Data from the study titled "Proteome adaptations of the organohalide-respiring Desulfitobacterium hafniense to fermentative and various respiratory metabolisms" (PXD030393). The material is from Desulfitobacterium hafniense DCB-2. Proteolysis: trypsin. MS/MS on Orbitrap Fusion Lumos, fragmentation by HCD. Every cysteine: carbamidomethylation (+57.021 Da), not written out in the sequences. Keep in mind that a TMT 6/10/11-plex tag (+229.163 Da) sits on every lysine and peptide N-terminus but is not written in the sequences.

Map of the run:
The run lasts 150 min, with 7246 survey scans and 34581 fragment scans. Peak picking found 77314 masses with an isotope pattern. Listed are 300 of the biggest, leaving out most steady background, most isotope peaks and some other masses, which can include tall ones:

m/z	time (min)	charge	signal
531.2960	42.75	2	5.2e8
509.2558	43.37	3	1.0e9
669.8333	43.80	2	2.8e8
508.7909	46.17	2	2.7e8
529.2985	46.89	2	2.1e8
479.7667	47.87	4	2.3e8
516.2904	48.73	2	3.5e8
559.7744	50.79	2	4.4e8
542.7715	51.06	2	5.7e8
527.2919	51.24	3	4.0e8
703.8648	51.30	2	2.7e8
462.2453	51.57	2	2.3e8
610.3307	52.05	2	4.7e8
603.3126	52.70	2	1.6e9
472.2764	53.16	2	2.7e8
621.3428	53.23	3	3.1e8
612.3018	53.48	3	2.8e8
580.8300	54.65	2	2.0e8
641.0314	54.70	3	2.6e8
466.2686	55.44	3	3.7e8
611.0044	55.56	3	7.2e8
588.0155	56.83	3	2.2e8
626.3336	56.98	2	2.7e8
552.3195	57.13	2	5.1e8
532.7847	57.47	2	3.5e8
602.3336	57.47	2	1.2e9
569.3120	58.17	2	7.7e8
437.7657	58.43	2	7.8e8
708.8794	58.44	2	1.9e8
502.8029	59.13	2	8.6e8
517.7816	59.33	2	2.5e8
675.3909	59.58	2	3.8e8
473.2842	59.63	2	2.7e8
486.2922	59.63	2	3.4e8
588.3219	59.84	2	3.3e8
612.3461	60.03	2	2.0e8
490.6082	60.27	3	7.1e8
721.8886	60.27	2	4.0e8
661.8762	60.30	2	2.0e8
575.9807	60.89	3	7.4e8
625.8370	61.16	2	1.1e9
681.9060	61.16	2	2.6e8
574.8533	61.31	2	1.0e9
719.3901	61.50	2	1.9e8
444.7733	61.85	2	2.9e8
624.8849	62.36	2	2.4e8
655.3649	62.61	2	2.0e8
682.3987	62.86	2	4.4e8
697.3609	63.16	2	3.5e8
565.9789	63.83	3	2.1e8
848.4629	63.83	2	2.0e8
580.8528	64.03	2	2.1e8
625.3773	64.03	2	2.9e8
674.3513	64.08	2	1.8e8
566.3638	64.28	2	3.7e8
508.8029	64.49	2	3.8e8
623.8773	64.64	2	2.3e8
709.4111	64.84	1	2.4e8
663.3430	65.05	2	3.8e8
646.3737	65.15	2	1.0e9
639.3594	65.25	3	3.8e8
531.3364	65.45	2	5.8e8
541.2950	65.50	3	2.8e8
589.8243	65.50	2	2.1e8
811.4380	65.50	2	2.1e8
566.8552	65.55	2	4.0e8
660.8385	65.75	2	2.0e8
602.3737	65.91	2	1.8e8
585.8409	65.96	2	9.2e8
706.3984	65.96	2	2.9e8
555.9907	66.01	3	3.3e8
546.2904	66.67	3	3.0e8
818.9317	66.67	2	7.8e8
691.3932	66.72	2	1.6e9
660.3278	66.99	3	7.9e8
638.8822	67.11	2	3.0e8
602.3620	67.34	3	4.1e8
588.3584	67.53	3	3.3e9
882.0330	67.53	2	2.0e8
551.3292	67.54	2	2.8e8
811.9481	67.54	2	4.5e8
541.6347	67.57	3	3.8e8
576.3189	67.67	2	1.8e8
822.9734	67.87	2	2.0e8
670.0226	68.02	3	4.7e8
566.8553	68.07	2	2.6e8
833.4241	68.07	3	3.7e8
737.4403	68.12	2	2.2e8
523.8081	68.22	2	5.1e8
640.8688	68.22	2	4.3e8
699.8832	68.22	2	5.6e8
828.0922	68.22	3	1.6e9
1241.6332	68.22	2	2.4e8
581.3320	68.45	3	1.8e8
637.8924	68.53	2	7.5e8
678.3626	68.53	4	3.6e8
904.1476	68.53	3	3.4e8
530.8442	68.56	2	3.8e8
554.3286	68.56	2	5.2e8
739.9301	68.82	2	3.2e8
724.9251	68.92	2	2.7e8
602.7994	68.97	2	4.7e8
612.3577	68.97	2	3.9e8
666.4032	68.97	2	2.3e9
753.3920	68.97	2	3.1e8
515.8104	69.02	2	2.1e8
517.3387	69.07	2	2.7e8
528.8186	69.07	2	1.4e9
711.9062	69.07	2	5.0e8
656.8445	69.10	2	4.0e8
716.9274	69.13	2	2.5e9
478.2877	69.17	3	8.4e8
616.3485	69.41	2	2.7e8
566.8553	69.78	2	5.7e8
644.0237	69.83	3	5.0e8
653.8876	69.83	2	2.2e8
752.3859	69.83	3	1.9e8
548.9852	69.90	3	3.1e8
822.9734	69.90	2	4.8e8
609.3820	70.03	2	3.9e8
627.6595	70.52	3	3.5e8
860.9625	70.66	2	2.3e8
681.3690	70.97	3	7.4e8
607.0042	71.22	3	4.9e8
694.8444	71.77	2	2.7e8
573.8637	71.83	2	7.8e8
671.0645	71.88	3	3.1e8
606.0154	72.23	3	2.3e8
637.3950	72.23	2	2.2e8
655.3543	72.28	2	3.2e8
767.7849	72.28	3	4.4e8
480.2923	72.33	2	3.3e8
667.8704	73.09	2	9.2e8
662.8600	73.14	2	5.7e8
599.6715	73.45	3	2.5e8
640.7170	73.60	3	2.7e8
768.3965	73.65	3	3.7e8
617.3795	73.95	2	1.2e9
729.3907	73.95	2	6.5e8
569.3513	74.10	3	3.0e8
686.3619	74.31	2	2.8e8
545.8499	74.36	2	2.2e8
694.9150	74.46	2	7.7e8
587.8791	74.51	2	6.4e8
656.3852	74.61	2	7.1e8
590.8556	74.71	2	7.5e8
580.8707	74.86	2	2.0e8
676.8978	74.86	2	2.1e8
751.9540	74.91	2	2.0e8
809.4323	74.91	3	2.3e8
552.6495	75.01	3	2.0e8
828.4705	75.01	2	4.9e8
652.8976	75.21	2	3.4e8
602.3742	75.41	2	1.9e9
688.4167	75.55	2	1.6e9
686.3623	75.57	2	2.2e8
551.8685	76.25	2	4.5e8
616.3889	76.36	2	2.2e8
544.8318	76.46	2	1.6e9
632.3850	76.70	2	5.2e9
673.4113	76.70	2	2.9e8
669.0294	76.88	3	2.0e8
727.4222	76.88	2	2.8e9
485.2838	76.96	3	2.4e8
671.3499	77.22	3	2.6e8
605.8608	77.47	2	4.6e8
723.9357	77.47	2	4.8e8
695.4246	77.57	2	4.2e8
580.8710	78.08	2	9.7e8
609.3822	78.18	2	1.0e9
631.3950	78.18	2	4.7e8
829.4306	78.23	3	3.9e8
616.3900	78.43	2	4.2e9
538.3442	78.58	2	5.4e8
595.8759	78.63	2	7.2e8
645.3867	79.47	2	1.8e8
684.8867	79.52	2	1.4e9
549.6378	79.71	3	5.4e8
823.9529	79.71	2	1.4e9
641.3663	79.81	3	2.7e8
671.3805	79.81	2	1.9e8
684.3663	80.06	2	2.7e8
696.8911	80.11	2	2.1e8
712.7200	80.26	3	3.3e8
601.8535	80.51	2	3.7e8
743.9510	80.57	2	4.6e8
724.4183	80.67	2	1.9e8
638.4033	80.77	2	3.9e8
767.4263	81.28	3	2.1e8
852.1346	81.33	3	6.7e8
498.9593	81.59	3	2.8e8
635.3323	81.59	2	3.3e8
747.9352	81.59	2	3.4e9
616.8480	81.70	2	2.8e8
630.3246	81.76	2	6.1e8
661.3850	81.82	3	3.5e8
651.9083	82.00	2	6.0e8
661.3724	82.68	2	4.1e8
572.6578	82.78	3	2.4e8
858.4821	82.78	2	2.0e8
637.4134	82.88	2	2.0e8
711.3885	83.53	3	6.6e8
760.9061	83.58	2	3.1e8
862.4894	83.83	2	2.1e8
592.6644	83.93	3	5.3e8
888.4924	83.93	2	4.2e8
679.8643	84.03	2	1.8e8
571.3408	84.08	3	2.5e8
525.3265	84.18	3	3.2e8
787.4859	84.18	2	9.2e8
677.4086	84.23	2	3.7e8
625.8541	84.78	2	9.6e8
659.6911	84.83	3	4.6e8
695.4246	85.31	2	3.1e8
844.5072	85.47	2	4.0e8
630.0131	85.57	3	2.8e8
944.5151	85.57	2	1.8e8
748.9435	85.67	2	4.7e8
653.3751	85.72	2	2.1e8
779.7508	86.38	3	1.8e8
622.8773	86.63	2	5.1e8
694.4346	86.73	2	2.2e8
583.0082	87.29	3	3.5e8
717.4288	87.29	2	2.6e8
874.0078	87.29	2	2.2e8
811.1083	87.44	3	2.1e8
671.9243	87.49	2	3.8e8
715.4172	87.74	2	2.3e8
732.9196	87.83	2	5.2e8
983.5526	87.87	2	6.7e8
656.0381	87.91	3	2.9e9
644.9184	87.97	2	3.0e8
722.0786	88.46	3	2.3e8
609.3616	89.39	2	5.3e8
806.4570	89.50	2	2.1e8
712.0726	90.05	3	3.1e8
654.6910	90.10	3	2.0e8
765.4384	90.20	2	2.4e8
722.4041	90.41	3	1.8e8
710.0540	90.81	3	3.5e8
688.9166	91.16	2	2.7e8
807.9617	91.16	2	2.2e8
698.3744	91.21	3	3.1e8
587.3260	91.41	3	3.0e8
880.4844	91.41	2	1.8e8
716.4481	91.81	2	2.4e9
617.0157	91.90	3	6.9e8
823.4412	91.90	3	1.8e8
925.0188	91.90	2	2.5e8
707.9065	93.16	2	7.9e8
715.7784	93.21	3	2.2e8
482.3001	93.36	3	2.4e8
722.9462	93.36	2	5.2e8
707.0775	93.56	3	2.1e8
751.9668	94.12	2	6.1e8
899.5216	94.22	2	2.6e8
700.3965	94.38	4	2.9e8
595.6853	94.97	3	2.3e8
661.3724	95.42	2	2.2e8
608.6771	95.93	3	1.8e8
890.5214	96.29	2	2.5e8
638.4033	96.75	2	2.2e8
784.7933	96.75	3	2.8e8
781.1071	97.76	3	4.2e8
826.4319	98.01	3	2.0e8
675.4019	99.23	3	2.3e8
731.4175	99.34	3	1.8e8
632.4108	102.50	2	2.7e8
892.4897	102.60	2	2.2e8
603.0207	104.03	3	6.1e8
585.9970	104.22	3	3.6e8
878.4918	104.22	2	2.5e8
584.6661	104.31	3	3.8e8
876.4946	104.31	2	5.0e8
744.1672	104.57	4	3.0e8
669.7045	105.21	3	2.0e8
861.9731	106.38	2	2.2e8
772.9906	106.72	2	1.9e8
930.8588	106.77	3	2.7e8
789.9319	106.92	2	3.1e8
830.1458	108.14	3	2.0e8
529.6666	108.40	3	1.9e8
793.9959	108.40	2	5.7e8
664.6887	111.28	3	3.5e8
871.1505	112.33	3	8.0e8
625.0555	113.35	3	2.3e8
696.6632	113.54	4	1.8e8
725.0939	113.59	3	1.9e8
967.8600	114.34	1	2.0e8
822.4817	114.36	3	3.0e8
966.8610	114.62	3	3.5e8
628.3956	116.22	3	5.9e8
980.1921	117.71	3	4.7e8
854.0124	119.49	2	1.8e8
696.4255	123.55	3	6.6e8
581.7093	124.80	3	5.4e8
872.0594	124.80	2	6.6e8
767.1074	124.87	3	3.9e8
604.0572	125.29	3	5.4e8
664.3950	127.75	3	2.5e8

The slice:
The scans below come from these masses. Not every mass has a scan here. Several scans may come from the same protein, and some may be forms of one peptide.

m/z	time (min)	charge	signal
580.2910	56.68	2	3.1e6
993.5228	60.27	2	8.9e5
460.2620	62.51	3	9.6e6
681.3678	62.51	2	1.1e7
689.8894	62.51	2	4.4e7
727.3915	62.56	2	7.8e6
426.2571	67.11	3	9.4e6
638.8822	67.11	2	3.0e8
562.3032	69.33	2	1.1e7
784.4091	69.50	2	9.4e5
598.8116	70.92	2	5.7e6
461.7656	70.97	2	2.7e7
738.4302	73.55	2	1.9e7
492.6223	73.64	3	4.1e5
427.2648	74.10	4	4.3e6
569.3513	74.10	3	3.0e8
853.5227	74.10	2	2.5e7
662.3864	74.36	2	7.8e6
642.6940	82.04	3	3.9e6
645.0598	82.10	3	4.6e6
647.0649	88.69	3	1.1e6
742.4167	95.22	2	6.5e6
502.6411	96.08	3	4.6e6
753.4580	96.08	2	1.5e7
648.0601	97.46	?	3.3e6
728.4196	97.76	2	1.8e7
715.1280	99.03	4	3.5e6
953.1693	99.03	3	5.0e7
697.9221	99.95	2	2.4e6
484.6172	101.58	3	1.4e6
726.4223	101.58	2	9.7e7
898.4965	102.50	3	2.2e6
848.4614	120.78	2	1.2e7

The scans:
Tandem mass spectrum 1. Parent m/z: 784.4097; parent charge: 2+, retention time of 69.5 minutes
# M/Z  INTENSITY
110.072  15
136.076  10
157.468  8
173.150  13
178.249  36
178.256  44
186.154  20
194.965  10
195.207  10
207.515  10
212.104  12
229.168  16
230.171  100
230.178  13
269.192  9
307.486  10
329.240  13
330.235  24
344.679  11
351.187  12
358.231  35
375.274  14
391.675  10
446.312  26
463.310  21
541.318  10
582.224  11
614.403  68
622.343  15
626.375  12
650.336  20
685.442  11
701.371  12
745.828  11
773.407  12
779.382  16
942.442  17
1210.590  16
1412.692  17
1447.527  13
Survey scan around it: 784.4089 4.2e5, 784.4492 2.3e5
Peak identities: 136.076: immonium Y, 230.171: cleaved tag, 330.235: a(1)+, 358.231: b(1)+, 463.310: y(2)+, 622.343: a(3)+, 626.375: y(3)+, 650.336: b(3)+, 779.382: b(4)+, 942.442: b(5)+, 1210.590: y(7)+
Hits: {"QYEEYYSK": 0.98}
From: NLP/P60 protein (Dhaf_2593, B8FVB1)

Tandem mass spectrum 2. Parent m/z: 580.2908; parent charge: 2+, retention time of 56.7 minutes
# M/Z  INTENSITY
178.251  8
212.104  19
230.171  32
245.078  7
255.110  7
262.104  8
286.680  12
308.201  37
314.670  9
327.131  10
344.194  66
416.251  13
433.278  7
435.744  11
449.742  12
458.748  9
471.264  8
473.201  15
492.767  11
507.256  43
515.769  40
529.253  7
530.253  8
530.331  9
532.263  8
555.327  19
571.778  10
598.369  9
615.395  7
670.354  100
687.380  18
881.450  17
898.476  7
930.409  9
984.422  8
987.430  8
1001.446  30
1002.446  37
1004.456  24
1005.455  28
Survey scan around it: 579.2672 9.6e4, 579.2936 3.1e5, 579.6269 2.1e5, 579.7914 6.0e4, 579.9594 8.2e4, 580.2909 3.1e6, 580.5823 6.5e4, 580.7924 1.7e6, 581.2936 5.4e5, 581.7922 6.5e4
Peak identities: 230.171: cleaved tag, 245.078: y(2)-NH3+, 262.104: y(2)+, 327.131: internal DPN, 416.251: b(1)+, 449.742: b(5)++, 473.201: y(4)+, 555.327: b(2)-NH3+, 571.778: prec-NH3++, 670.354: b(3)-NH3+, 687.380: b(3)+, 881.450: b(5)-NH3+, 898.476: b(5)+
Hits: {"WRDPNNE": 0.95}
From: Type I restriction enzyme endonuclease subunit (Dhaf_3955, B8FSI0)

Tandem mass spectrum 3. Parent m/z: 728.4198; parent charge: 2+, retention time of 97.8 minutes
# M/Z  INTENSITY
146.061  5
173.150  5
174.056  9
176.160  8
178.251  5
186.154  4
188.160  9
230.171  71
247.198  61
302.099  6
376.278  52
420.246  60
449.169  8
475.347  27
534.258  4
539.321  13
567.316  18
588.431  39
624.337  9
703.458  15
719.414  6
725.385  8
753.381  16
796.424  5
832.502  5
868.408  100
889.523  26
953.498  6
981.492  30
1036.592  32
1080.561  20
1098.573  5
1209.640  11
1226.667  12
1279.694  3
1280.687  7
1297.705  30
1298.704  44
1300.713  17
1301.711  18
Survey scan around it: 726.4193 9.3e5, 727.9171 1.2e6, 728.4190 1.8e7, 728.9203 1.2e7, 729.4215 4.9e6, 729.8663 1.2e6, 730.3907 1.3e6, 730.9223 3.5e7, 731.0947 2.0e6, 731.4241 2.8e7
Peak identities: 230.171: cleaved tag, 302.099: internal GED, 376.278: y(1)+, 420.246: b(1)+, 449.169: internal FGED, 475.347: y(2)+, 539.321: a(2)+, 567.316: b(2)+, 588.431: y(3)+, 624.337: b(3)+, 703.458: y(4)+, 719.414: prec-H2O++, 725.385: a(4)+, 753.381: b(4)+, 832.502: y(5)+, 868.408: b(5)+, 889.523: y(6)+, 953.498: a(6)+, 981.492: b(6)+, 1036.592: y(7)+, 1080.561: b(7)+
Hits: {"W(kyn)FGEDIVK": 0.90}
From: Extracellular solute-binding protein family 3 (Dhaf_4550, B8FWQ3)

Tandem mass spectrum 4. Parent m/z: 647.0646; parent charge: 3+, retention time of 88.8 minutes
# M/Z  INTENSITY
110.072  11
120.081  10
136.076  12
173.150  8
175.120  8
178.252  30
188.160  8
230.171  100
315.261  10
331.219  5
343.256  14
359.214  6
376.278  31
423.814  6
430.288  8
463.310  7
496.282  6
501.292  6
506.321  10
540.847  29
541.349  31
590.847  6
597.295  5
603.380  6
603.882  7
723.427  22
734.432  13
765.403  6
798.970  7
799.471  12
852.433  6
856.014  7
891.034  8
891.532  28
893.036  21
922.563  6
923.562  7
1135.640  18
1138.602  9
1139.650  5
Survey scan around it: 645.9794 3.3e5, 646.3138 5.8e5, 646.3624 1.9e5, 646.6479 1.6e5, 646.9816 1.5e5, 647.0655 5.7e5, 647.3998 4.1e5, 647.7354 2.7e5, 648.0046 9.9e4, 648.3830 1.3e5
Peak identities: 136.076: immonium Y, 230.171: cleaved tag, 315.261: a(1)+, 343.256: b(1)+, 376.278: y(1)+, 423.814: y(3)++, 506.321: b(2)+, 603.380: y(6)++, 603.882: y(6)++ isotope, 734.432: b(4)+, 798.970: y(9)++, 799.471: y(9)++ isotope
Hits: {"LYLDETELKK": 0.99}
From: Flagellar hook-associated protein 2 (Dhaf_4166, B8FTT2)

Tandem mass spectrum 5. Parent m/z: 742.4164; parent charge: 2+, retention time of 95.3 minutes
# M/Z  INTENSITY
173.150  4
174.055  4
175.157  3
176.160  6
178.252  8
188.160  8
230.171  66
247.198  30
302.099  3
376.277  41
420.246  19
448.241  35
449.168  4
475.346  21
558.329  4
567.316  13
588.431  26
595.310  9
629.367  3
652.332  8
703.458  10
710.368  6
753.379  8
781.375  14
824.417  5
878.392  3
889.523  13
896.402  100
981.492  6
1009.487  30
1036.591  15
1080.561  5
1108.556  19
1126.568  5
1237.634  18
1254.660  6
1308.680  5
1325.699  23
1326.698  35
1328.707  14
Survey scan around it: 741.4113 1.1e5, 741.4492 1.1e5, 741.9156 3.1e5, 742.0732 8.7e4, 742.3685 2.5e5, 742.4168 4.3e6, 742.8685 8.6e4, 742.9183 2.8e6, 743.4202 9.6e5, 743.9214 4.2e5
Compared with scan 3, the neutral mass is about 27.99 Da heavier. Recurring here: scan 3's y(1)+, y(2)+, y(3)+, y(4)+, y(6)+ and y(7)+. Shifted by that mass: scan 3's b(1)+ to 448.241, b(2)+ to 595.310, b(3)+ to 652.332, b(4)+ to 781.375, b(5)+ to 896.402.
Peak identities: 230.171: cleaved tag, 302.099: internal GED, 376.277: y(1)+, 420.246: a(1)+, 448.241: b(1)+, 449.168: internal FGED, 475.346: y(2)+, 567.316: a(2)+, 588.431: y(3)+, 595.310: b(2)+, 652.332: b(3)+, 703.458: y(4)+, 753.379: a(4)+, 781.375: b(4)+, 878.392: b(5)-H2O+, 889.523: y(6)+, 896.402: b(5)+, 981.492: a(6)+, 1009.487: b(6)+, 1036.591: y(7)+, 1080.561: a(7)+, 1108.556: b(7)+
Hits: {"W(diox)FGEDIVK": 0.90}
From: Extracellular solute-binding protein family 3 (Dhaf_4550, B8FWQ3)

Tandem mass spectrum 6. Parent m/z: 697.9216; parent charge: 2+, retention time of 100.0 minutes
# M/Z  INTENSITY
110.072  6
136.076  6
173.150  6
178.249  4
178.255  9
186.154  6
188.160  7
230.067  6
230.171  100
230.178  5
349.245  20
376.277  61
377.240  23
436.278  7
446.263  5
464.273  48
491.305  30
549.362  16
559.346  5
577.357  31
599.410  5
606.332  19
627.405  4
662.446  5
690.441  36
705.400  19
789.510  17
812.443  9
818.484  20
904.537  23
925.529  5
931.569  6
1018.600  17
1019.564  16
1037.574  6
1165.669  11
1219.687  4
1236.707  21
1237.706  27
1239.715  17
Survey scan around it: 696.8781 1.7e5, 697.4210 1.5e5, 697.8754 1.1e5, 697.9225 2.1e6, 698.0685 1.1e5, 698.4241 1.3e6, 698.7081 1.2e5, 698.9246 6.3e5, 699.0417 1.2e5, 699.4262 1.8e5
Peak identities: 230.171: cleaved tag, 349.245: a(1)+, 376.277: y(1)+, 377.240: b(1)+, 436.278: a(2)+, 446.263: b(2)-H2O+, 464.273: b(2)+, 491.305: y(2)+, 549.362: a(3)+, 559.346: b(3)-H2O+, 577.357: b(3)+, 606.332: y(3)+, 662.446: a(4)+, 690.441: b(4)+, 705.400: y(4)+, 789.510: b(5)+, 818.484: y(5)+, 904.537: b(6)+, 931.569: y(6)+, 1018.600: y(7)+, 1019.564: b(7)+
Hits: {"FSILVDDK": 0.99}
From: Type I restriction enzyme endonuclease subunit (Dhaf_3955, B8FSI0)

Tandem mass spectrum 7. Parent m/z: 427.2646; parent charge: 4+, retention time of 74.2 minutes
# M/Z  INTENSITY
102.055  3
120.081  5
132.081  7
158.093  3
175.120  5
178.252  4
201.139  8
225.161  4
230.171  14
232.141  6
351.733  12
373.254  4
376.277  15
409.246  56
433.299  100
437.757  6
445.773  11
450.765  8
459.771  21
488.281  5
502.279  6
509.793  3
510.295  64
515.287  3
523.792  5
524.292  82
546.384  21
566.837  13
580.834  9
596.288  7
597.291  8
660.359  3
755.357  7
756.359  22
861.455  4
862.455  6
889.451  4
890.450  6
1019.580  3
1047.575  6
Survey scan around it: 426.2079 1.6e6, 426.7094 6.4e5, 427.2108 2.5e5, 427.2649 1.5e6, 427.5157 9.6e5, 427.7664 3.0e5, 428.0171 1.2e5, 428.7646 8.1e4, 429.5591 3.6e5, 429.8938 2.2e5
Peak identities: 102.055: immonium E, 230.171: cleaved tag, 351.733: b(2)++, 376.277: y(1)+, 409.246: b(3)++, 433.299: y(2)+, 450.765: b(4)-H2O++, 459.771: b(4)++, 515.287: b(5)-H2O++, 524.292: b(5)++, 546.384: y(3)+, 580.834: b(6)++, 1019.580: a(5)+, 1047.575: b(5)+
Hits: {"KDDTELLGK": 0.99}
From: Extracellular solute-binding protein family 3 (Dhaf_4550, B8FWQ3)

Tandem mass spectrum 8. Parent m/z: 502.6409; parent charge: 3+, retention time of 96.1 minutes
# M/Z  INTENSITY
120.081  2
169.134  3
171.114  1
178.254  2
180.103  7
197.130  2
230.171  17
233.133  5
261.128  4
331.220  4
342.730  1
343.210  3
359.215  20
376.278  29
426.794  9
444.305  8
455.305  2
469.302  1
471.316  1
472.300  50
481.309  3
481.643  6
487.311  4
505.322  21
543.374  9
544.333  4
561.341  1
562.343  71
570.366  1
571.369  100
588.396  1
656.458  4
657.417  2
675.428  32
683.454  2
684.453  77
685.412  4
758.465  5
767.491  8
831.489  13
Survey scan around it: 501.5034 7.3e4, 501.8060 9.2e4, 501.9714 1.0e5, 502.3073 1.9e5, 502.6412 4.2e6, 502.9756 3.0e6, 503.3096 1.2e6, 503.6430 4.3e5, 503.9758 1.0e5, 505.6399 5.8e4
Peak identities: 171.114: internal LG, 230.171: cleaved tag, 233.133: internal LM(ox)-CO, 261.128: internal LM(ox), 331.220: a(1)+, 359.215: b(1)+, 376.278: y(1)+, 444.305: a(2)+, 472.300: b(2)+, 481.309: prec-CH4SO+++, 487.311: y(2)-H2O+, 505.322: y(2)+, 543.374: a(3)+, 544.333: y(3)-H2O+, 562.343: y(3)+, 571.369: b(3)+, 656.458: a(4)+, 657.417: y(4)-H2O+, 675.428: y(4)+, 684.453: b(4)+, 758.465: y(5)-CH4SO+, 767.491: b(5)-CH4SO+, 831.489: b(5)+
Hits: {"EIVLM(ox)LGEK": 0.99}
From: Nitrogen regulatory protein P-II (Dhaf_1144, B8G0Y8)

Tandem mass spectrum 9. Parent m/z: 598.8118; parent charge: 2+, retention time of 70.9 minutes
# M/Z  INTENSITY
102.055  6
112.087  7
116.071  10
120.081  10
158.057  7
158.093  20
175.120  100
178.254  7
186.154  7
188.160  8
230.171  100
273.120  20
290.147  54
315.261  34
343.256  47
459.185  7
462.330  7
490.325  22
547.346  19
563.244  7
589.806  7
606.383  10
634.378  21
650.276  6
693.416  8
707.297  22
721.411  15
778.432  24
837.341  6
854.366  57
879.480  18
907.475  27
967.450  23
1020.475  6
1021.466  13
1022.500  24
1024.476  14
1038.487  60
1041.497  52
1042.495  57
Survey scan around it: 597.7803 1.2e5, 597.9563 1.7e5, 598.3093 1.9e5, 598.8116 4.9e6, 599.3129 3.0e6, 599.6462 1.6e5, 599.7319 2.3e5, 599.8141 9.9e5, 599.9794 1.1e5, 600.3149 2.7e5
Peak identities: 102.055: immonium E, 112.087: immonium R-NH3, 120.081: immonium F, 158.093: y(1)-NH3+, 175.120: y(1)+, 230.171: cleaved tag, 273.120: y(2)-NH3+, 290.147: y(2)+, 315.261: a(1)+, 343.256: b(1)+, 459.185: y(4)-NH3+, 462.330: a(2)+, 490.325: b(2)+, 547.346: b(3)+, 563.244: y(5)+, 589.806: prec-H2O++, 606.383: a(4)+, 634.378: b(4)+, 650.276: y(6)+, 693.416: a(5)+, 707.297: y(7)+, 721.411: b(5)+, 778.432: b(6)+, 837.341: y(8)-NH3+, 854.366: y(8)+, 879.480: a(7)+, 907.475: b(7)+, 1022.500: b(8)+
Hits: {"LFGSSGEDR": 0.99}
From: Flagellar hook-associated protein 2 (Dhaf_4166, B8FTT2)

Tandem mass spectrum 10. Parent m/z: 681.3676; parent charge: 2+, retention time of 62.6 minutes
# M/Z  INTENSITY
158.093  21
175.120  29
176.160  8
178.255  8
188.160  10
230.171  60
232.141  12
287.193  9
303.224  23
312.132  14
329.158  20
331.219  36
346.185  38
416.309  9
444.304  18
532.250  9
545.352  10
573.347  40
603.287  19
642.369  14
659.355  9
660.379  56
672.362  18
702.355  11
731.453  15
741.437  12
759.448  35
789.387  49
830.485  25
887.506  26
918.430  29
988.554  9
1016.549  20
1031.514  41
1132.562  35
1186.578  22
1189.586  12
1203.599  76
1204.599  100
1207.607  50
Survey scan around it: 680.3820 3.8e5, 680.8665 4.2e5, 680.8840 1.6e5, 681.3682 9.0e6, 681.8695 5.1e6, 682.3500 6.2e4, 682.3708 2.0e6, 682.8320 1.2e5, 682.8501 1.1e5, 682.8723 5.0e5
Peak identities: 158.093: y(1)-NH3+, 175.120: y(1)+, 230.171: cleaved tag, 232.141: y(2)+, 303.224: a(1)+, 329.158: y(3)-NH3+, 331.219: b(1)+, 346.185: y(3)+, 416.309: a(2)+, 444.304: b(2)+, 532.250: y(5)+, 545.352: a(3)+, 573.347: b(3)+, 603.287: y(6)+, 642.369: b(4)-H2O+, 660.379: b(4)+, 672.362: prec-H2O++, 702.355: y(7)+, 731.453: a(5)+, 741.437: b(5)-H2O+, 759.448: b(5)+, 789.387: y(8)+, 830.485: b(6)+, 887.506: b(7)+, 918.430: y(9)+, 988.554: a(8)+, 1016.549: b(8)+, 1031.514: y(10)+
Hits: {"TLESVAGENGR": 0.99}
From: S-adenosylmethionine:tRNA ribosyltransferase-isomerase (queA, B8FQV3)

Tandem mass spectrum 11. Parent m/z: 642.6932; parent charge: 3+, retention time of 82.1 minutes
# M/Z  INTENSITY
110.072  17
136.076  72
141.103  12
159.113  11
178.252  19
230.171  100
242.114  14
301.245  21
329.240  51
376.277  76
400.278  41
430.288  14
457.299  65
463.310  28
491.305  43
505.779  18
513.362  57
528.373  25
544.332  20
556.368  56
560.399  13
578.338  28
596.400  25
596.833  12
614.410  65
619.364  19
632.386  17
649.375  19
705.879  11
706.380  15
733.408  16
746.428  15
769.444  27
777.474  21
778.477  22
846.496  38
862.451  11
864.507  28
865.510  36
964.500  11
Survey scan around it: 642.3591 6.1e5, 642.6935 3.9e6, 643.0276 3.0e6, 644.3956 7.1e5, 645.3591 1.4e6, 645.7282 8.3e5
Peak identities: 136.076: immonium Y, 230.171: cleaved tag, 301.245: a(1)+, 329.240: b(1)+, 376.277: y(1)+, 400.278: b(2)+, 491.305: y(2)+, 513.362: b(3)+, 596.400: b(4)-H2O+, 614.410: b(4)+, 619.364: y(3)+, 733.408: y(4)+, 777.474: b(5)+, 846.496: b(6)-H2O+, 862.451: y(5)+, 864.507: b(6)+
Hits: {"VAITYSVTENQDK": 0.99}
From: Type I restriction enzyme endonuclease subunit (Dhaf_3955, B8FSI0)

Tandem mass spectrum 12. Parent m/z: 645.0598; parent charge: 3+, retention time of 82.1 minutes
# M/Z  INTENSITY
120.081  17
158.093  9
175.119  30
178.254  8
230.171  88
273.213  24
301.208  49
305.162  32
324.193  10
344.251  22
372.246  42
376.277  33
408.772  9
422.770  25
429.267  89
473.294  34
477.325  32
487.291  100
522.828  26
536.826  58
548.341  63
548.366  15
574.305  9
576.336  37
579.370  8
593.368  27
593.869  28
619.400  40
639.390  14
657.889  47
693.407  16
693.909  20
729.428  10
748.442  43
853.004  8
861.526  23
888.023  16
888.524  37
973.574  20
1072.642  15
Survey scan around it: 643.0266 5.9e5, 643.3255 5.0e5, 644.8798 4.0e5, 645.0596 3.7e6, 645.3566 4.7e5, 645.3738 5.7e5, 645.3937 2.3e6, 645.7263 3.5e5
Peak identities: 230.171: cleaved tag, 376.277: y(1)+, 422.770: b(4)++, 477.325: y(2)+, 487.291: b(5)++, 536.826: b(6)++, 548.366: y(3)+, 593.368: b(7)++, 593.869: b(7)++ isotope, 619.400: y(4)+, 639.390: prec-NH3+++, 657.889: b(8)++, 693.407: b(9)++, 693.909: b(9)++ isotope, 748.442: y(5)+, 861.526: y(6)+, 973.574: b(5)+, 1072.642: b(6)+
Hits: {"GKAEEVIEAATK": 0.99}
From: Nitrogen regulatory protein P-II (Dhaf_1144, B8G0Y8)

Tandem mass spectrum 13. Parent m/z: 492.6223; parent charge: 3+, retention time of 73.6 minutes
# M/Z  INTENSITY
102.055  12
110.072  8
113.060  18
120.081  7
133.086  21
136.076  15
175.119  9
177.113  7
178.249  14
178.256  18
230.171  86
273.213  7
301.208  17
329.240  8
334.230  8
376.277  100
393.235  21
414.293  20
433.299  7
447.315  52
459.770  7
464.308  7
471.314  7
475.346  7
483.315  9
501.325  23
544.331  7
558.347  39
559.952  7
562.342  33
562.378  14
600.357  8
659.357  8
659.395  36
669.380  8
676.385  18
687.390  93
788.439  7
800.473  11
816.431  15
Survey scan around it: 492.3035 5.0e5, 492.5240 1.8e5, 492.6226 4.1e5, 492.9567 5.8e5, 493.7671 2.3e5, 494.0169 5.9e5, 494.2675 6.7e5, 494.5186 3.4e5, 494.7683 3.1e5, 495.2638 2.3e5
Peak identities: 102.055: immonium E, 230.171: cleaved tag, 273.213: a(1)+, 301.208: b(1)+, 376.277: y(1)+, 414.293: b(2)+, 447.315: y(2)+, 483.315: b(3)-H2O+, 501.325: b(3)+, 544.331: y(3)-H2O+, 558.347: b(4)+, 562.342: y(3)+, 659.357: y(4)-NH3+, 659.395: a(5)+, 669.380: b(5)-H2O+, 676.385: y(4)+, 687.390: b(5)+, 800.473: b(6)+
Hits: {"ALSGELNDAK": 0.99}
From: NUDIX hydrolase (Dhaf_3464, B8FQ21)

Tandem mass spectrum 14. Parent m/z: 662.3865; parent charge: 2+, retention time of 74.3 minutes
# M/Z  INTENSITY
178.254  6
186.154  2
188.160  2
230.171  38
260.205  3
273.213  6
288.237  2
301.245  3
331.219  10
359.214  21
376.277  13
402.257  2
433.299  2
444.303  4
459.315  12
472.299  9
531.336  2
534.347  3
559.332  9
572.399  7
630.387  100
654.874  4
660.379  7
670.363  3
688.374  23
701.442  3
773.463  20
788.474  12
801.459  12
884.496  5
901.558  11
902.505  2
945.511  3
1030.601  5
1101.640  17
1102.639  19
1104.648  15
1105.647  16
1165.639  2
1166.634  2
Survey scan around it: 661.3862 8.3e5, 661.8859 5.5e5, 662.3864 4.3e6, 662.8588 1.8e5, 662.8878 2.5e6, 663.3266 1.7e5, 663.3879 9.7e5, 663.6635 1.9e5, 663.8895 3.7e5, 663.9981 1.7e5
Peak identities: 230.171: cleaved tag, 331.219: a(1)+, 359.214: b(1)+, 376.277: y(1)+, 444.303: a(2)+, 459.315: y(2)-CH4SO+, 472.299: b(2)+, 531.336: a(3)+, 559.332: b(3)+, 572.399: y(3)-CH4SO+, 630.387: prec-CH4SO++, 660.379: a(4)+, 670.363: b(4)-H2O+, 688.374: b(4)+, 701.442: y(4)-CH4SO+, 773.463: a(5)+, 788.474: y(5)-CH4SO+, 801.459: b(5)+, 884.496: b(6)-CH4SO+, 901.558: y(6)-CH4SO+
Hits: {"ELSEIM(ox)K": 0.99}
From: Type I restriction enzyme endonuclease subunit (Dhaf_3955, B8FSI0)

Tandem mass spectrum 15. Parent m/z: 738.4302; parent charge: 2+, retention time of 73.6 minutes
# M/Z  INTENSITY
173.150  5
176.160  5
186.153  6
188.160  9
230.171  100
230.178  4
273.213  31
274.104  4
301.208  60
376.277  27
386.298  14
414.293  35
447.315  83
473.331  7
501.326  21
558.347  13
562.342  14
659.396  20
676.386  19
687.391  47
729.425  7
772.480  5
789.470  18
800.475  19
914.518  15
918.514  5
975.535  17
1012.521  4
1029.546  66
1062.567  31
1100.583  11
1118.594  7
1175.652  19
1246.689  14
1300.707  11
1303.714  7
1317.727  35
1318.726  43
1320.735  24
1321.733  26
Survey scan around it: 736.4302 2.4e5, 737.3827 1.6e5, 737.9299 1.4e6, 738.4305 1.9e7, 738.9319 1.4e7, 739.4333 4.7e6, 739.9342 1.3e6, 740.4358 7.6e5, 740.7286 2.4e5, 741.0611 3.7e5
The same neutral mass as scan 13, at another charge and at about the same time. Shared peaks include that scan's b(3)+, b(4)+, b(5)+, b(6)+, y(1)+, y(2)+, y(3)+ and y(4)+.
Peak identities: 230.171: cleaved tag, 273.213: a(1)+, 274.104: internal SGE, 301.208: b(1)+, 376.277: y(1)+, 386.298: a(2)+, 414.293: b(2)+, 447.315: y(2)+, 473.331: a(3)+, 501.326: b(3)+, 558.347: b(4)+, 562.342: y(3)+, 659.396: a(5)+, 676.386: y(4)+, 687.391: b(5)+, 729.425: prec-H2O++, 772.480: a(6)+, 789.470: y(5)+, 800.475: b(6)+, 914.518: b(7)+, 918.514: y(6)+, 975.535: y(7)+, 1012.521: b(8)-NH3+, 1029.546: b(8)+, 1062.567: y(8)+, 1100.583: b(9)+, 1175.652: y(9)+
Hits: {"ALSGELNDAK": 0.99}
From: NUDIX hydrolase (Dhaf_3464, B8FQ21)

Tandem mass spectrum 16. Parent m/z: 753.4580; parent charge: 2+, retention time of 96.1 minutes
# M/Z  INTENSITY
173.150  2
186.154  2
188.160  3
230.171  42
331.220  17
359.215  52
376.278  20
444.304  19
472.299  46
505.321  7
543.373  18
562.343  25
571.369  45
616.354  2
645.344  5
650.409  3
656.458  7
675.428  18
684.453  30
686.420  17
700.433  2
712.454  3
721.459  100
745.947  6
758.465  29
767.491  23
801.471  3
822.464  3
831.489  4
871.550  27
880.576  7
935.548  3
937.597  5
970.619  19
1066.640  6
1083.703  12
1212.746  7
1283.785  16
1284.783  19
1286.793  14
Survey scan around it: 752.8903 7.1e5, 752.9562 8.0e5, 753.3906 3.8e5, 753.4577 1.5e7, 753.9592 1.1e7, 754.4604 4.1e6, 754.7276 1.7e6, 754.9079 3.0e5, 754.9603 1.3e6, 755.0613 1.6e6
The same neutral mass as scan 8, at another charge and at about the same time. Recurring here: that scan's b(2)+, b(3)+, b(4)+, b(5)+, y(1)+, y(2)+, y(3)+ and y(4)+.
Peak identities: 230.171: cleaved tag, 331.220: a(1)+, 359.215: b(1)+, 376.278: y(1)+, 444.304: a(2)+, 472.299: b(2)+, 505.321: y(2)+, 543.373: a(3)+, 562.343: y(3)+, 571.369: b(3)+, 656.458: a(4)+, 675.428: y(4)+, 684.453: b(4)+, 721.459: prec-CH4SO++, 758.465: y(5)-CH4SO+, 767.491: b(5)-CH4SO+, 822.464: y(5)+, 831.489: b(5)+, 871.550: y(6)-CH4SO+, 880.576: b(6)-CH4SO+, 935.548: y(6)+, 937.597: b(7)-CH4SO+, 970.619: y(7)-CH4SO+, 1066.640: b(8)-CH4SO+, 1083.703: y(8)-CH4SO+
Hits: {"EIVLM(ox)LGEK": 0.99}
From: Nitrogen regulatory protein P-II (Dhaf_1144, B8G0Y8)

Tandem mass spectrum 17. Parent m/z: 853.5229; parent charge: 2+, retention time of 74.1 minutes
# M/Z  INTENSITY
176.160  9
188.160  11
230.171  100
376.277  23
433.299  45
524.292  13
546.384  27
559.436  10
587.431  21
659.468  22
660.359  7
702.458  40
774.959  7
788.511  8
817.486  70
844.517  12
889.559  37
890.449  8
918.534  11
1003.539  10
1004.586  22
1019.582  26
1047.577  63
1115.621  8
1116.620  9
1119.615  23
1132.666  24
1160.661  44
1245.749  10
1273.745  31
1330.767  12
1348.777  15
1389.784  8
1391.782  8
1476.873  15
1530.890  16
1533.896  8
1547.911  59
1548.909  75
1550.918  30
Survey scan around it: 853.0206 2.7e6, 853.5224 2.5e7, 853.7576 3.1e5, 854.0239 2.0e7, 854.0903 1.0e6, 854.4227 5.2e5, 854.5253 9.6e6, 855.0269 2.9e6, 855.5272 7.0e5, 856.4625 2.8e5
Same neutral mass as scan 7, at another charge and at about the same time. Recurring here: scan 7's b(5)+, b(5)++, y(1)+, y(2)+ and y(3)+.
Peak identities: 230.171: cleaved tag, 376.277: y(1)+, 433.299: y(2)+, 524.292: b(5)++, 546.384: y(3)+, 559.436: a(1)+, 587.431: b(1)+, 659.468: y(4)+, 702.458: b(2)+, 788.511: y(5)+, 817.486: b(3)+, 844.517: prec-H2O++, 889.559: y(6)+, 918.534: b(4)+, 1004.586: y(7)+, 1019.582: a(5)+, 1047.577: b(5)+, 1119.615: y(8)+, 1132.666: a(6)+, 1160.661: b(6)+, 1245.749: a(7)+, 1273.745: b(7)+, 1330.767: b(8)+
Hits: {"KDDTELLGK": 0.99}
From: Extracellular solute-binding protein family 3 (Dhaf_4550, B8FWQ3)

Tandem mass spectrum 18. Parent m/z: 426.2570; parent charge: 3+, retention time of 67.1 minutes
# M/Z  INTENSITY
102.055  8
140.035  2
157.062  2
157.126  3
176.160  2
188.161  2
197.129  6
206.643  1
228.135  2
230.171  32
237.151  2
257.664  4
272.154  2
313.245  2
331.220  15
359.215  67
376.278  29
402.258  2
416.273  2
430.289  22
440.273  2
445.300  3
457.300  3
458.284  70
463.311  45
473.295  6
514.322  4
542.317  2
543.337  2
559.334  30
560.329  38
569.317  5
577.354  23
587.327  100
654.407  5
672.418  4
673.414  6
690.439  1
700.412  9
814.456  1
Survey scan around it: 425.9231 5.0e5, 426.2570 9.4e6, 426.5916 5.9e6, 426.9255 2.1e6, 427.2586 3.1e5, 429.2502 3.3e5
Peak identities: 102.055: immonium E, 228.135: internal LN, 230.171: cleaved tag, 331.220: a(1)+, 359.215: b(1)+, 376.278: y(1)+, 430.289: a(2)+, 440.273: b(2)-H2O+, 445.300: y(2)-H2O+, 458.284: b(2)+, 463.311: y(2)+, 559.334: a(3)+, 560.329: y(3)-NH3+, 569.317: b(3)-H2O+, 577.354: y(3)+, 587.327: b(3)+, 672.418: a(4)+, 673.414: y(4)-NH3+, 690.439: y(4)+, 700.412: b(4)+, 814.456: b(5)+
Hits: {"EVELNSK": 0.99}
From: Extracellular solute-binding protein family 3 (Dhaf_4550, B8FWQ3)

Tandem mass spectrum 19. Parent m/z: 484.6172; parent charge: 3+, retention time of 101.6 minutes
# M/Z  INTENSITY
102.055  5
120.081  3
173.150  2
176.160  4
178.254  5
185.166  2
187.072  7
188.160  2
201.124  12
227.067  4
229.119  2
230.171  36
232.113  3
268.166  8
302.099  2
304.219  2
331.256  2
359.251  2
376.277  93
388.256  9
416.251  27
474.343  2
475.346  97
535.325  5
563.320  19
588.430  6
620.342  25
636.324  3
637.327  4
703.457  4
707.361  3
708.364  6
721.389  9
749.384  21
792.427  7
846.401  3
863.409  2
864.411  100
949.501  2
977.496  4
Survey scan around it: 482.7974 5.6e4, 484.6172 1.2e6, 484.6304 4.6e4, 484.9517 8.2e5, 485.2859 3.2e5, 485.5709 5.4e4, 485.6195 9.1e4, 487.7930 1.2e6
Compared with scan 3, the neutral mass is about 4.00 Da lighter. Recurring here: scan 3's y(1)+, y(2)+, y(3)+ and y(4)+. Shifted by that mass: scan 3's b(1)+ to 416.251, b(2)+ to 563.320, b(3)+ to 620.342, b(4)+ to 749.384, b(5)+ to 864.411.
Peak identities: 102.055: immonium E, 120.081: immonium F, 187.072: internal GE, 201.124: internal DI-CO, 229.119: internal DI, 230.171: cleaved tag, 302.099: internal GED, 359.251: y(1)-NH3+, 376.277: y(1)+, 388.256: a(1)+, 416.251: b(1)+, 475.346: y(2)+, 535.325: a(2)+, 563.320: b(2)+, 588.430: y(3)+, 620.342: b(3)+, 703.457: y(4)+, 721.389: a(4)+, 749.384: b(4)+, 846.401: b(5)-H2O+, 864.411: b(5)+, 949.501: a(6)+, 977.496: b(6)+
Hits: {"WFGEDIVK": 0.99}
From: Extracellular solute-binding protein family 3 (Dhaf_4550, B8FWQ3)

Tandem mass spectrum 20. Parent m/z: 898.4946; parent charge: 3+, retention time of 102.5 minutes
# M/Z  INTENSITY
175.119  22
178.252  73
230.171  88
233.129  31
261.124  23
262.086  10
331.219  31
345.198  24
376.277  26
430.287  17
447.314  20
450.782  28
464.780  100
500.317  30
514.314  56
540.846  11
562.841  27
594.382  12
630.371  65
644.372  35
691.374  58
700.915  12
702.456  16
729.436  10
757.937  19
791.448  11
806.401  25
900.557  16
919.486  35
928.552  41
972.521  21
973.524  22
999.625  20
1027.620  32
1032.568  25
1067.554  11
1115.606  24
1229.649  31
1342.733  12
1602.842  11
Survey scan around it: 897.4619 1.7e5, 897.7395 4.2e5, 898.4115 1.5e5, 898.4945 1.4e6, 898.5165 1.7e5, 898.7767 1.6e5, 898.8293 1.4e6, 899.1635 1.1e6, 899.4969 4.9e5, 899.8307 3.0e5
Peak identities: 175.119: y(1)+, 230.171: cleaved tag, 233.129: internal PY-CO, 261.124: internal PY, 262.086: internal NM(ox), 345.198: b(1)+, 464.780: b(4)++, 514.314: b(5)++, 562.841: b(6)++, 644.372: b(7)++, 691.374: y(6)+, 700.915: b(8)++, 702.456: b(2)+, 757.937: b(9)++, 806.401: y(7)+, 900.557: a(4)+, 919.486: y(8)+, 928.552: b(4)+, 999.625: a(5)+, 1027.620: b(5)+, 1032.568: y(9)+, 1115.606: y(10)-CH4SO+, 1229.649: y(11)-CH4SO+, 1342.733: y(12)-CH4SO+, 1602.842: y(14)-CH4SO+
Hits: {"DKPEVPYINM(ox)IIDNSTITR": 0.99}
From: Type I restriction enzyme endonuclease subunit (Dhaf_3955, B8FSI0)

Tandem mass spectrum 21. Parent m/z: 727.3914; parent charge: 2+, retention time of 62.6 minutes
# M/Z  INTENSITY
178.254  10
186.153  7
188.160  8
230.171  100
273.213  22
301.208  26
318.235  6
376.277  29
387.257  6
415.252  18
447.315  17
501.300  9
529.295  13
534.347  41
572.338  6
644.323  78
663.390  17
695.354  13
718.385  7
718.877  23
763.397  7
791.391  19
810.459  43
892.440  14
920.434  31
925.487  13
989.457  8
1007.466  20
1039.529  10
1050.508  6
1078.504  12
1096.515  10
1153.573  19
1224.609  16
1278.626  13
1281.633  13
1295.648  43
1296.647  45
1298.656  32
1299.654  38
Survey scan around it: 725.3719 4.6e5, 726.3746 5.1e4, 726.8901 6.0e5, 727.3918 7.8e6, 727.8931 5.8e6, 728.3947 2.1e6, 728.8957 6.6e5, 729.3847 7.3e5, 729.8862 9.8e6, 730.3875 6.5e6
Peak identities: 230.171: cleaved tag, 273.213: a(1)+, 301.208: b(1)+, 376.277: y(1)+, 387.257: a(2)+, 415.252: b(2)+, 447.315: y(2)+, 501.300: a(3)+, 529.295: b(3)+, 534.347: y(3)+, 644.323: b(4)+, 663.390: y(4)+, 718.385: prec-H2O++, 718.877: prec-NH3++, 763.397: a(5)+, 791.391: b(5)+, 810.459: y(5)+, 892.440: a(6)+, 920.434: b(6)+, 925.487: y(6)+, 989.457: b(7)-H2O+, 1007.466: b(7)+, 1039.529: y(7)+, 1050.508: a(8)+, 1078.504: b(8)+, 1153.573: y(8)+
Hits: {"ANNDFESAK": 0.99}
From: Type I restriction enzyme endonuclease subunit (Dhaf_3955, B8FSI0)

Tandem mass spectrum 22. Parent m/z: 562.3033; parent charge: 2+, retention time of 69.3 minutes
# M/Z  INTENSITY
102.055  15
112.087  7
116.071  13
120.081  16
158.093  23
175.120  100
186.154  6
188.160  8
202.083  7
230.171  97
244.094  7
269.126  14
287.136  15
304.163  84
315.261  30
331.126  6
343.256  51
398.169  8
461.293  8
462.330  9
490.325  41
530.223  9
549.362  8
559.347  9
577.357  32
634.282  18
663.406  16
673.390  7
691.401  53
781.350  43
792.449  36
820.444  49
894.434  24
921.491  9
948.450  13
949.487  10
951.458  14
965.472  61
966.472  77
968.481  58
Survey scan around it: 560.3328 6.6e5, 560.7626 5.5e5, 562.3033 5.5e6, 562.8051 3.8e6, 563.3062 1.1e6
Peak identities: 102.055: immonium E, 112.087: immonium R-NH3, 120.081: immonium F, 158.093: y(1)-NH3+, 175.120: y(1)+, 202.083: internal SN, 230.171: cleaved tag, 244.094: internal NE, 287.136: y(2)-NH3+, 304.163: y(2)+, 315.261: a(1)+, 331.126: internal SNE, 343.256: b(1)+, 462.330: a(2)+, 490.325: b(2)+, 530.223: y(4)-NH3+, 549.362: a(3)+, 559.347: b(3)-H2O+, 577.357: b(3)+, 634.282: y(5)+, 663.406: a(4)+, 673.390: b(4)-H2O+, 691.401: b(4)+, 781.350: y(6)+, 792.449: a(5)+, 820.444: b(5)+, 921.491: a(6)+, 949.487: b(6)+
Hits: {"LFSNEER": 0.99}
From: Type I restriction enzyme endonuclease subunit (Dhaf_3955, B8FSI0)

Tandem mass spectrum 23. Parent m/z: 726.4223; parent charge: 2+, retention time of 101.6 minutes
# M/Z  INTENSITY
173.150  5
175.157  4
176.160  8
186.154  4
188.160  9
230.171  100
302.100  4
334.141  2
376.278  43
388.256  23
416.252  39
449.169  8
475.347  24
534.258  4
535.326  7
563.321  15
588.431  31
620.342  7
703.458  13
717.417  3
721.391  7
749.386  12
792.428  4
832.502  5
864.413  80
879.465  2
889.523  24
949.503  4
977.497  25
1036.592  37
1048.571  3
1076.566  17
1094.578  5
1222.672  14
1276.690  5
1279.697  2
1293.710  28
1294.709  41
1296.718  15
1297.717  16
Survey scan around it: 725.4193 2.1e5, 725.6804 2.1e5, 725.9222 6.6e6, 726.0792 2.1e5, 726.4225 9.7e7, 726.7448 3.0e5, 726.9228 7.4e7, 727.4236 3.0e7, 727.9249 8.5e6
Same neutral mass as scan 19, in a different charge state and at about the same time. Recurring here: scan 19's b(3)+, b(4)+, b(5)+, b(6)+, y(1)+, y(2)+, y(3)+ and y(4)+.
Peak identities: 230.171: cleaved tag, 302.100: internal GED, 334.141: internal FGE, 376.278: y(1)+, 388.256: a(1)+, 416.252: b(1)+, 449.169: internal FGED, 475.347: y(2)+, 535.326: a(2)+, 563.321: b(2)+, 588.431: y(3)+, 620.342: b(3)+, 703.458: y(4)+, 717.417: prec-H2O++, 721.391: a(4)+, 749.386: b(4)+, 832.502: y(5)+, 864.413: b(5)+, 889.523: y(6)+, 949.503: a(6)+, 977.497: b(6)+, 1036.592: y(7)+, 1048.571: a(7)+, 1076.566: b(7)+
Hits: {"WFGEDIVK": 0.99}
From: Extracellular solute-binding protein family 3 (Dhaf_4550, B8FWQ3)

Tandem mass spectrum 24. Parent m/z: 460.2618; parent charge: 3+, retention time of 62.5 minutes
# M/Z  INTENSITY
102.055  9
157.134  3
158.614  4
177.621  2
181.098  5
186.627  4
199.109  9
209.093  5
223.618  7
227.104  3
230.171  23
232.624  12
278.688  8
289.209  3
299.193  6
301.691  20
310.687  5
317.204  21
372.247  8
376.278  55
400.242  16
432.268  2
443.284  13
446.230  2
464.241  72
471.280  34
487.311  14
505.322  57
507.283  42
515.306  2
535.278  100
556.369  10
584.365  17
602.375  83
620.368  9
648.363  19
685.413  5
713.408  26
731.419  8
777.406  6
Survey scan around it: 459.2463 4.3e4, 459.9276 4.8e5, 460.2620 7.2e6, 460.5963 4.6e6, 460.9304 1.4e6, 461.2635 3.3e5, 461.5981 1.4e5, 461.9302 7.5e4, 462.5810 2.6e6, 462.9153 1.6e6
Peak identities: 102.055: immonium E, 199.109: internal EP-CO, 209.093: internal EP-H2O, 227.104: internal EP, 230.171: cleaved tag, 289.209: a(1)+, 301.691: y(3)++, 317.204: b(1)+, 376.278: y(1)+, 400.242: b(2)-CH4SO+, 446.230: b(2)-H2O+, 464.241: b(2)+, 471.280: b(3)-CH4SO+, 487.311: y(2)-H2O+, 505.322: y(2)+, 507.283: a(3)+, 535.278: b(3)+, 584.365: y(3)-H2O+, 602.375: y(3)+, 620.368: a(4)+, 648.363: b(4)+, 713.408: y(4)-H2O+, 731.419: y(4)+, 777.406: b(5)+
Hits: {"SM(ox)AIEPEK": 0.99}
From: Nitrogen regulatory protein P-II (Dhaf_1144, B8G0Y8)

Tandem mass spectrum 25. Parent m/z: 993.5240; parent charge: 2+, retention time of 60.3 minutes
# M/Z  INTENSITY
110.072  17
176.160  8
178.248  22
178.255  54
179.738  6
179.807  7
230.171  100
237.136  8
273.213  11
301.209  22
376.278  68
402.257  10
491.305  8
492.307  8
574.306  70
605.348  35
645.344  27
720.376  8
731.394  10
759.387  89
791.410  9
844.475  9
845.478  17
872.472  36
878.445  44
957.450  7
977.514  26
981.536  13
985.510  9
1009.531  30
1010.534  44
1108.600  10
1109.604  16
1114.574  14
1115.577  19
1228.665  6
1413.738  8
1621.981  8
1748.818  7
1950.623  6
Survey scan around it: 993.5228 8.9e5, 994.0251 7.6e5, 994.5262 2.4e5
Peak identities: 110.072: immonium H, 230.171: cleaved tag, 237.136: internal HV, 273.213: a(1)+, 301.209: b(1)+, 376.278: y(1)+, 402.257: b(2)+, 491.305: y(2)+, 574.306: b(4)+, 605.348: y(3)+, 645.344: b(5)+, 720.376: y(4)+, 731.394: a(6)+, 759.387: b(6)+, 791.410: y(5)+, 844.475: a(7)+, 872.472: b(7)+, 878.445: y(6)+, 977.514: y(7)+, 981.536: a(8)+, 1009.531: b(8)+, 1108.600: b(9)+, 1114.574: y(8)+, 1115.577: y(8)+ isotope
Hits: {"ATGDANIHVSADNDK": 0.99}
From: Flagellar hook-associated protein 2 (Dhaf_4166, B8FTT2)

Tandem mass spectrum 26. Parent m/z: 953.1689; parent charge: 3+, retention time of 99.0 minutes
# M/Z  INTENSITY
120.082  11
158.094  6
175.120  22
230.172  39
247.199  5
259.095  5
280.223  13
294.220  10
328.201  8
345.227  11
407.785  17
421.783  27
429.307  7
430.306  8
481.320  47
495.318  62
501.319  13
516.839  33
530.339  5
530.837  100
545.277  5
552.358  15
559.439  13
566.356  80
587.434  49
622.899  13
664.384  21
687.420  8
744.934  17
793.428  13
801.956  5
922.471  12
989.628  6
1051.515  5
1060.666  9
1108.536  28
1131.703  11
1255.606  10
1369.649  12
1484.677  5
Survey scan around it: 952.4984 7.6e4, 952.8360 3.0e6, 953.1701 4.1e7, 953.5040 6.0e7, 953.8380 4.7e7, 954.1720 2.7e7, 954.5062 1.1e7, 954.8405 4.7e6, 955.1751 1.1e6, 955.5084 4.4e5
Peak identities: 120.082: immonium F, 158.094: y(1)-NH3+, 175.120: y(1)+, 230.172: cleaved tag, 259.095: internal EE, 294.220: b(1)++, 328.201: y(3)-NH3+, 345.227: y(3)+, 421.783: b(4)++, 495.318: b(5)++, 501.319: y(5)+, 530.837: b(6)++, 545.277: internal PGTFAA, 559.439: a(1)+, 566.356: b(7)++, 587.434: b(1)+, 622.899: b(8)++, 664.384: y(6)+, 687.420: b(9)++, 744.934: b(10)++, 793.428: y(7)+, 801.956: b(11)++, 922.471: y(8)+, 989.628: b(5)+, 1051.515: y(9)+, 1060.666: b(6)+, 1108.536: y(10)+, 1131.703: b(7)+, 1255.606: y(11)+, 1369.649: y(12)+, 1484.677: y(13)+
Hits: {"KPGTFAAIEDNFGEEEYGVGLR": 0.99}
From: Extracellular solute-binding protein family 3 (Dhaf_4550, B8FWQ3)

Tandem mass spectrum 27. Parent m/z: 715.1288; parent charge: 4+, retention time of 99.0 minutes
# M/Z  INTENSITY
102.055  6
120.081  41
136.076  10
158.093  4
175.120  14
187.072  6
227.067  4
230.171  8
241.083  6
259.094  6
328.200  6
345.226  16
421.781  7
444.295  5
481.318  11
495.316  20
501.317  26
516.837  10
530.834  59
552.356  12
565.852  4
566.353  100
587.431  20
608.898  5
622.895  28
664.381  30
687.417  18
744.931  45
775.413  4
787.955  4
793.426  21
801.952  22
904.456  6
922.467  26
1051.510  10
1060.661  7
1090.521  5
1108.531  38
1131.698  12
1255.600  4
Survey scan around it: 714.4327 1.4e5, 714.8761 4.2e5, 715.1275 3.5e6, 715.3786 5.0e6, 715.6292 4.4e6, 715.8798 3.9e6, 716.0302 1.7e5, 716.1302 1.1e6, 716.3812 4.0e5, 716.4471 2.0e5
Same neutral mass as scan 26, in a different charge state and at about the same time. Recurring here: that scan's y(3)+, y(5)+, y(6)+, y(7)+, y(8)+, y(9)+, y(10)+ and y(11)+.
Peak identities: 102.055: immonium E, 120.081: immonium F, 136.076: immonium Y, 158.093: y(1)-NH3+, 175.120: y(1)+, 187.072: internal GE, 230.171: cleaved tag, 241.083: internal EE-H2O, 259.094: internal EE, 328.200: y(3)-NH3+, 345.226: y(3)+, 421.781: b(4)++, 444.295: y(4)+, 495.316: b(5)++, 501.317: y(5)+, 530.834: b(6)++, 566.353: b(7)++, 587.431: b(1)+, 622.895: b(8)++, 664.381: y(6)+, 687.417: b(9)++, 744.931: b(10)++, 775.413: y(7)-H2O+, 793.426: y(7)+, 801.952: b(11)++, 904.456: y(8)-H2O+, 922.467: y(8)+, 1051.510: y(9)+, 1060.661: b(6)+, 1090.521: y(10)-H2O+, 1108.531: y(10)+, 1131.698: b(7)+, 1255.600: y(11)+
Hits: {"KPGTFAAIEDNFGEEEYGVGLR": 0.99}
From: Extracellular solute-binding protein family 3 (Dhaf_4550, B8FWQ3)

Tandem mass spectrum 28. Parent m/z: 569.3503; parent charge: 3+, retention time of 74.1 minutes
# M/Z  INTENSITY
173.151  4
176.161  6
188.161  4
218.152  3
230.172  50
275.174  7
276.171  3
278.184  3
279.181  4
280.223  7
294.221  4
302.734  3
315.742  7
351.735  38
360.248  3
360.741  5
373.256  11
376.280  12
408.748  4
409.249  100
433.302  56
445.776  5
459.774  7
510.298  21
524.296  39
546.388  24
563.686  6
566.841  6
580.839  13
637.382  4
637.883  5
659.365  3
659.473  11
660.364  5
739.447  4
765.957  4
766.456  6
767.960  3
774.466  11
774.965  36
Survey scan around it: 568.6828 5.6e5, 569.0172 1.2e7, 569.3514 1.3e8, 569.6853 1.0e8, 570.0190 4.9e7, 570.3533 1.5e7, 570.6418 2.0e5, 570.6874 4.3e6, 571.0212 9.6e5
Same neutral mass as scan 7, in a different charge state and at about the same time. Shared peaks include that scan's b(2)++, b(3)++, b(4)++, b(5)++, b(6)++, y(1)+, y(2)+ and y(3)+.
Peak identities: 230.172: cleaved tag, 294.221: b(1)++, 351.735: b(2)++, 376.280: y(1)+, 409.249: b(3)++, 433.302: y(2)+, 459.774: b(4)++, 524.296: b(5)++, 546.388: y(3)+, 580.839: b(6)++, 637.382: b(7)++, 637.883: b(7)++ isotope, 659.473: y(4)+
Hits: {"KDDTELLGK": 0.99}
From: Extracellular solute-binding protein family 3 (Dhaf_4550, B8FWQ3)

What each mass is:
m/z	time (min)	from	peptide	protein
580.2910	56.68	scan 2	WRDPNNE	Type I restriction enzyme endonuclease subunit (B8FSI0)
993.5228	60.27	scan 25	ATGDANIHVSADNDK	Flagellar hook-associated protein 2 (B8FTT2)
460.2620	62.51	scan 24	SM(ox)AIEPEK	Nitrogen regulatory protein P-II (B8G0Y8)
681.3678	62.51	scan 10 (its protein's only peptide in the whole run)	TLESVAGENGR	queA (rests on one peptide)
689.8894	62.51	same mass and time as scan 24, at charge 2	SM(ox)AIEPEK	Nitrogen regulatory protein P-II (B8G0Y8)
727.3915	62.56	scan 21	ANNDFESAK	Type I restriction enzyme endonuclease subunit (B8FSI0)
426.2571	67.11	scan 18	EVELNSK	Extracellular solute-binding protein family 3 (B8FWQ3)
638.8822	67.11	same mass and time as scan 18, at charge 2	EVELNSK	Extracellular solute-binding protein family 3 (B8FWQ3)
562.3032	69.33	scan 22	LFSNEER	Type I restriction enzyme endonuclease subunit (B8FSI0)
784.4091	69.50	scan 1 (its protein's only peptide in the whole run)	QYEEYYSK	NLP/P60 protein (B8FVB1) (rests on one peptide)
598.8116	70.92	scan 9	LFGSSGEDR	Flagellar hook-associated protein 2 (B8FTT2)
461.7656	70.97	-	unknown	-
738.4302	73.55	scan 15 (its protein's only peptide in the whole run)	ALSGELNDAK	NUDIX hydrolase (B8FQ21) (rests on one peptide)
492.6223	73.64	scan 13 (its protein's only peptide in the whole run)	ALSGELNDAK	NUDIX hydrolase (B8FQ21) (rests on one peptide)
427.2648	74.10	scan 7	KDDTELLGK	Extracellular solute-binding protein family 3 (B8FWQ3)
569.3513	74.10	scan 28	KDDTELLGK	Extracellular solute-binding protein family 3 (B8FWQ3)
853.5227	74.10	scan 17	KDDTELLGK	Extracellular solute-binding protein family 3 (B8FWQ3)
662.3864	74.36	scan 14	ELSEIM(ox)K	Type I restriction enzyme endonuclease subunit (B8FSI0)
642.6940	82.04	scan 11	VAITYSVTENQDK	Type I restriction enzyme endonuclease subunit (B8FSI0)
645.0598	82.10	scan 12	GKAEEVIEAATK	Nitrogen regulatory protein P-II (B8G0Y8)
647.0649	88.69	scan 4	LYLDETELKK	Flagellar hook-associated protein 2 (B8FTT2)
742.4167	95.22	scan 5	W(diox)FGEDIVK	Extracellular solute-binding protein family 3 (B8FWQ3)
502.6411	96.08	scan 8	EIVLM(ox)LGEK	Nitrogen regulatory protein P-II (B8G0Y8)
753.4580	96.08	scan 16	EIVLM(ox)LGEK	Nitrogen regulatory protein P-II (B8G0Y8)
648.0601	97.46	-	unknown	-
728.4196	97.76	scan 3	W(kyn)FGEDIVK	Extracellular solute-binding protein family 3 (B8FWQ3)
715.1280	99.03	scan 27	KPGTFAAIEDNFGEEEYGVGLR	Extracellular solute-binding protein family 3 (B8FWQ3)
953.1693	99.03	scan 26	KPGTFAAIEDNFGEEEYGVGLR	Extracellular solute-binding protein family 3 (B8FWQ3)
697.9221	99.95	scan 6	FSILVDDK	Type I restriction enzyme endonuclease subunit (B8FSI0)
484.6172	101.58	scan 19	WFGEDIVK	Extracellular solute-binding protein family 3 (B8FWQ3)
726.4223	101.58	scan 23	WFGEDIVK	Extracellular solute-binding protein family 3 (B8FWQ3)
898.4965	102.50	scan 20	DKPEVPYINM(ox)IIDNSTITR	Type I restriction enzyme endonuclease subunit (B8FSI0)
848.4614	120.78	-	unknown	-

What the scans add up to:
- Scans 2, 6, 11, 14, 20, 21 and 22: 7 peptides of Type I restriction enzyme endonuclease subunit (Dhaf_3955, B8FSI0). These scans cover residues 203-211, 248-255, 617-629, 636-642, 750-756, 971-989 and 1036-1042 of its 1042 residues.
- Scans 3, 5, 7, 17, 18, 19, 23, 26, 27 and 28: 4 peptides of Extracellular solute-binding protein family 3 (Dhaf_4550, B8FWQ3). These scans cover residues 99-105, 216-246 and 267-274 of its 274 residues.
- Scans 4, 9 and 25: 3 peptides of Flagellar hook-associated protein 2 (Dhaf_4166, B8FTT2). These scans cover residues 268-282, 389-398 and 410-418 of its 510 residues.
- Scans 8, 12, 16 and 24: 3 peptides of Nitrogen regulatory protein P-II (Dhaf_1144, B8G0Y8). These scans cover residues 62-70, 133-144 and 168-175 of its 221 residues.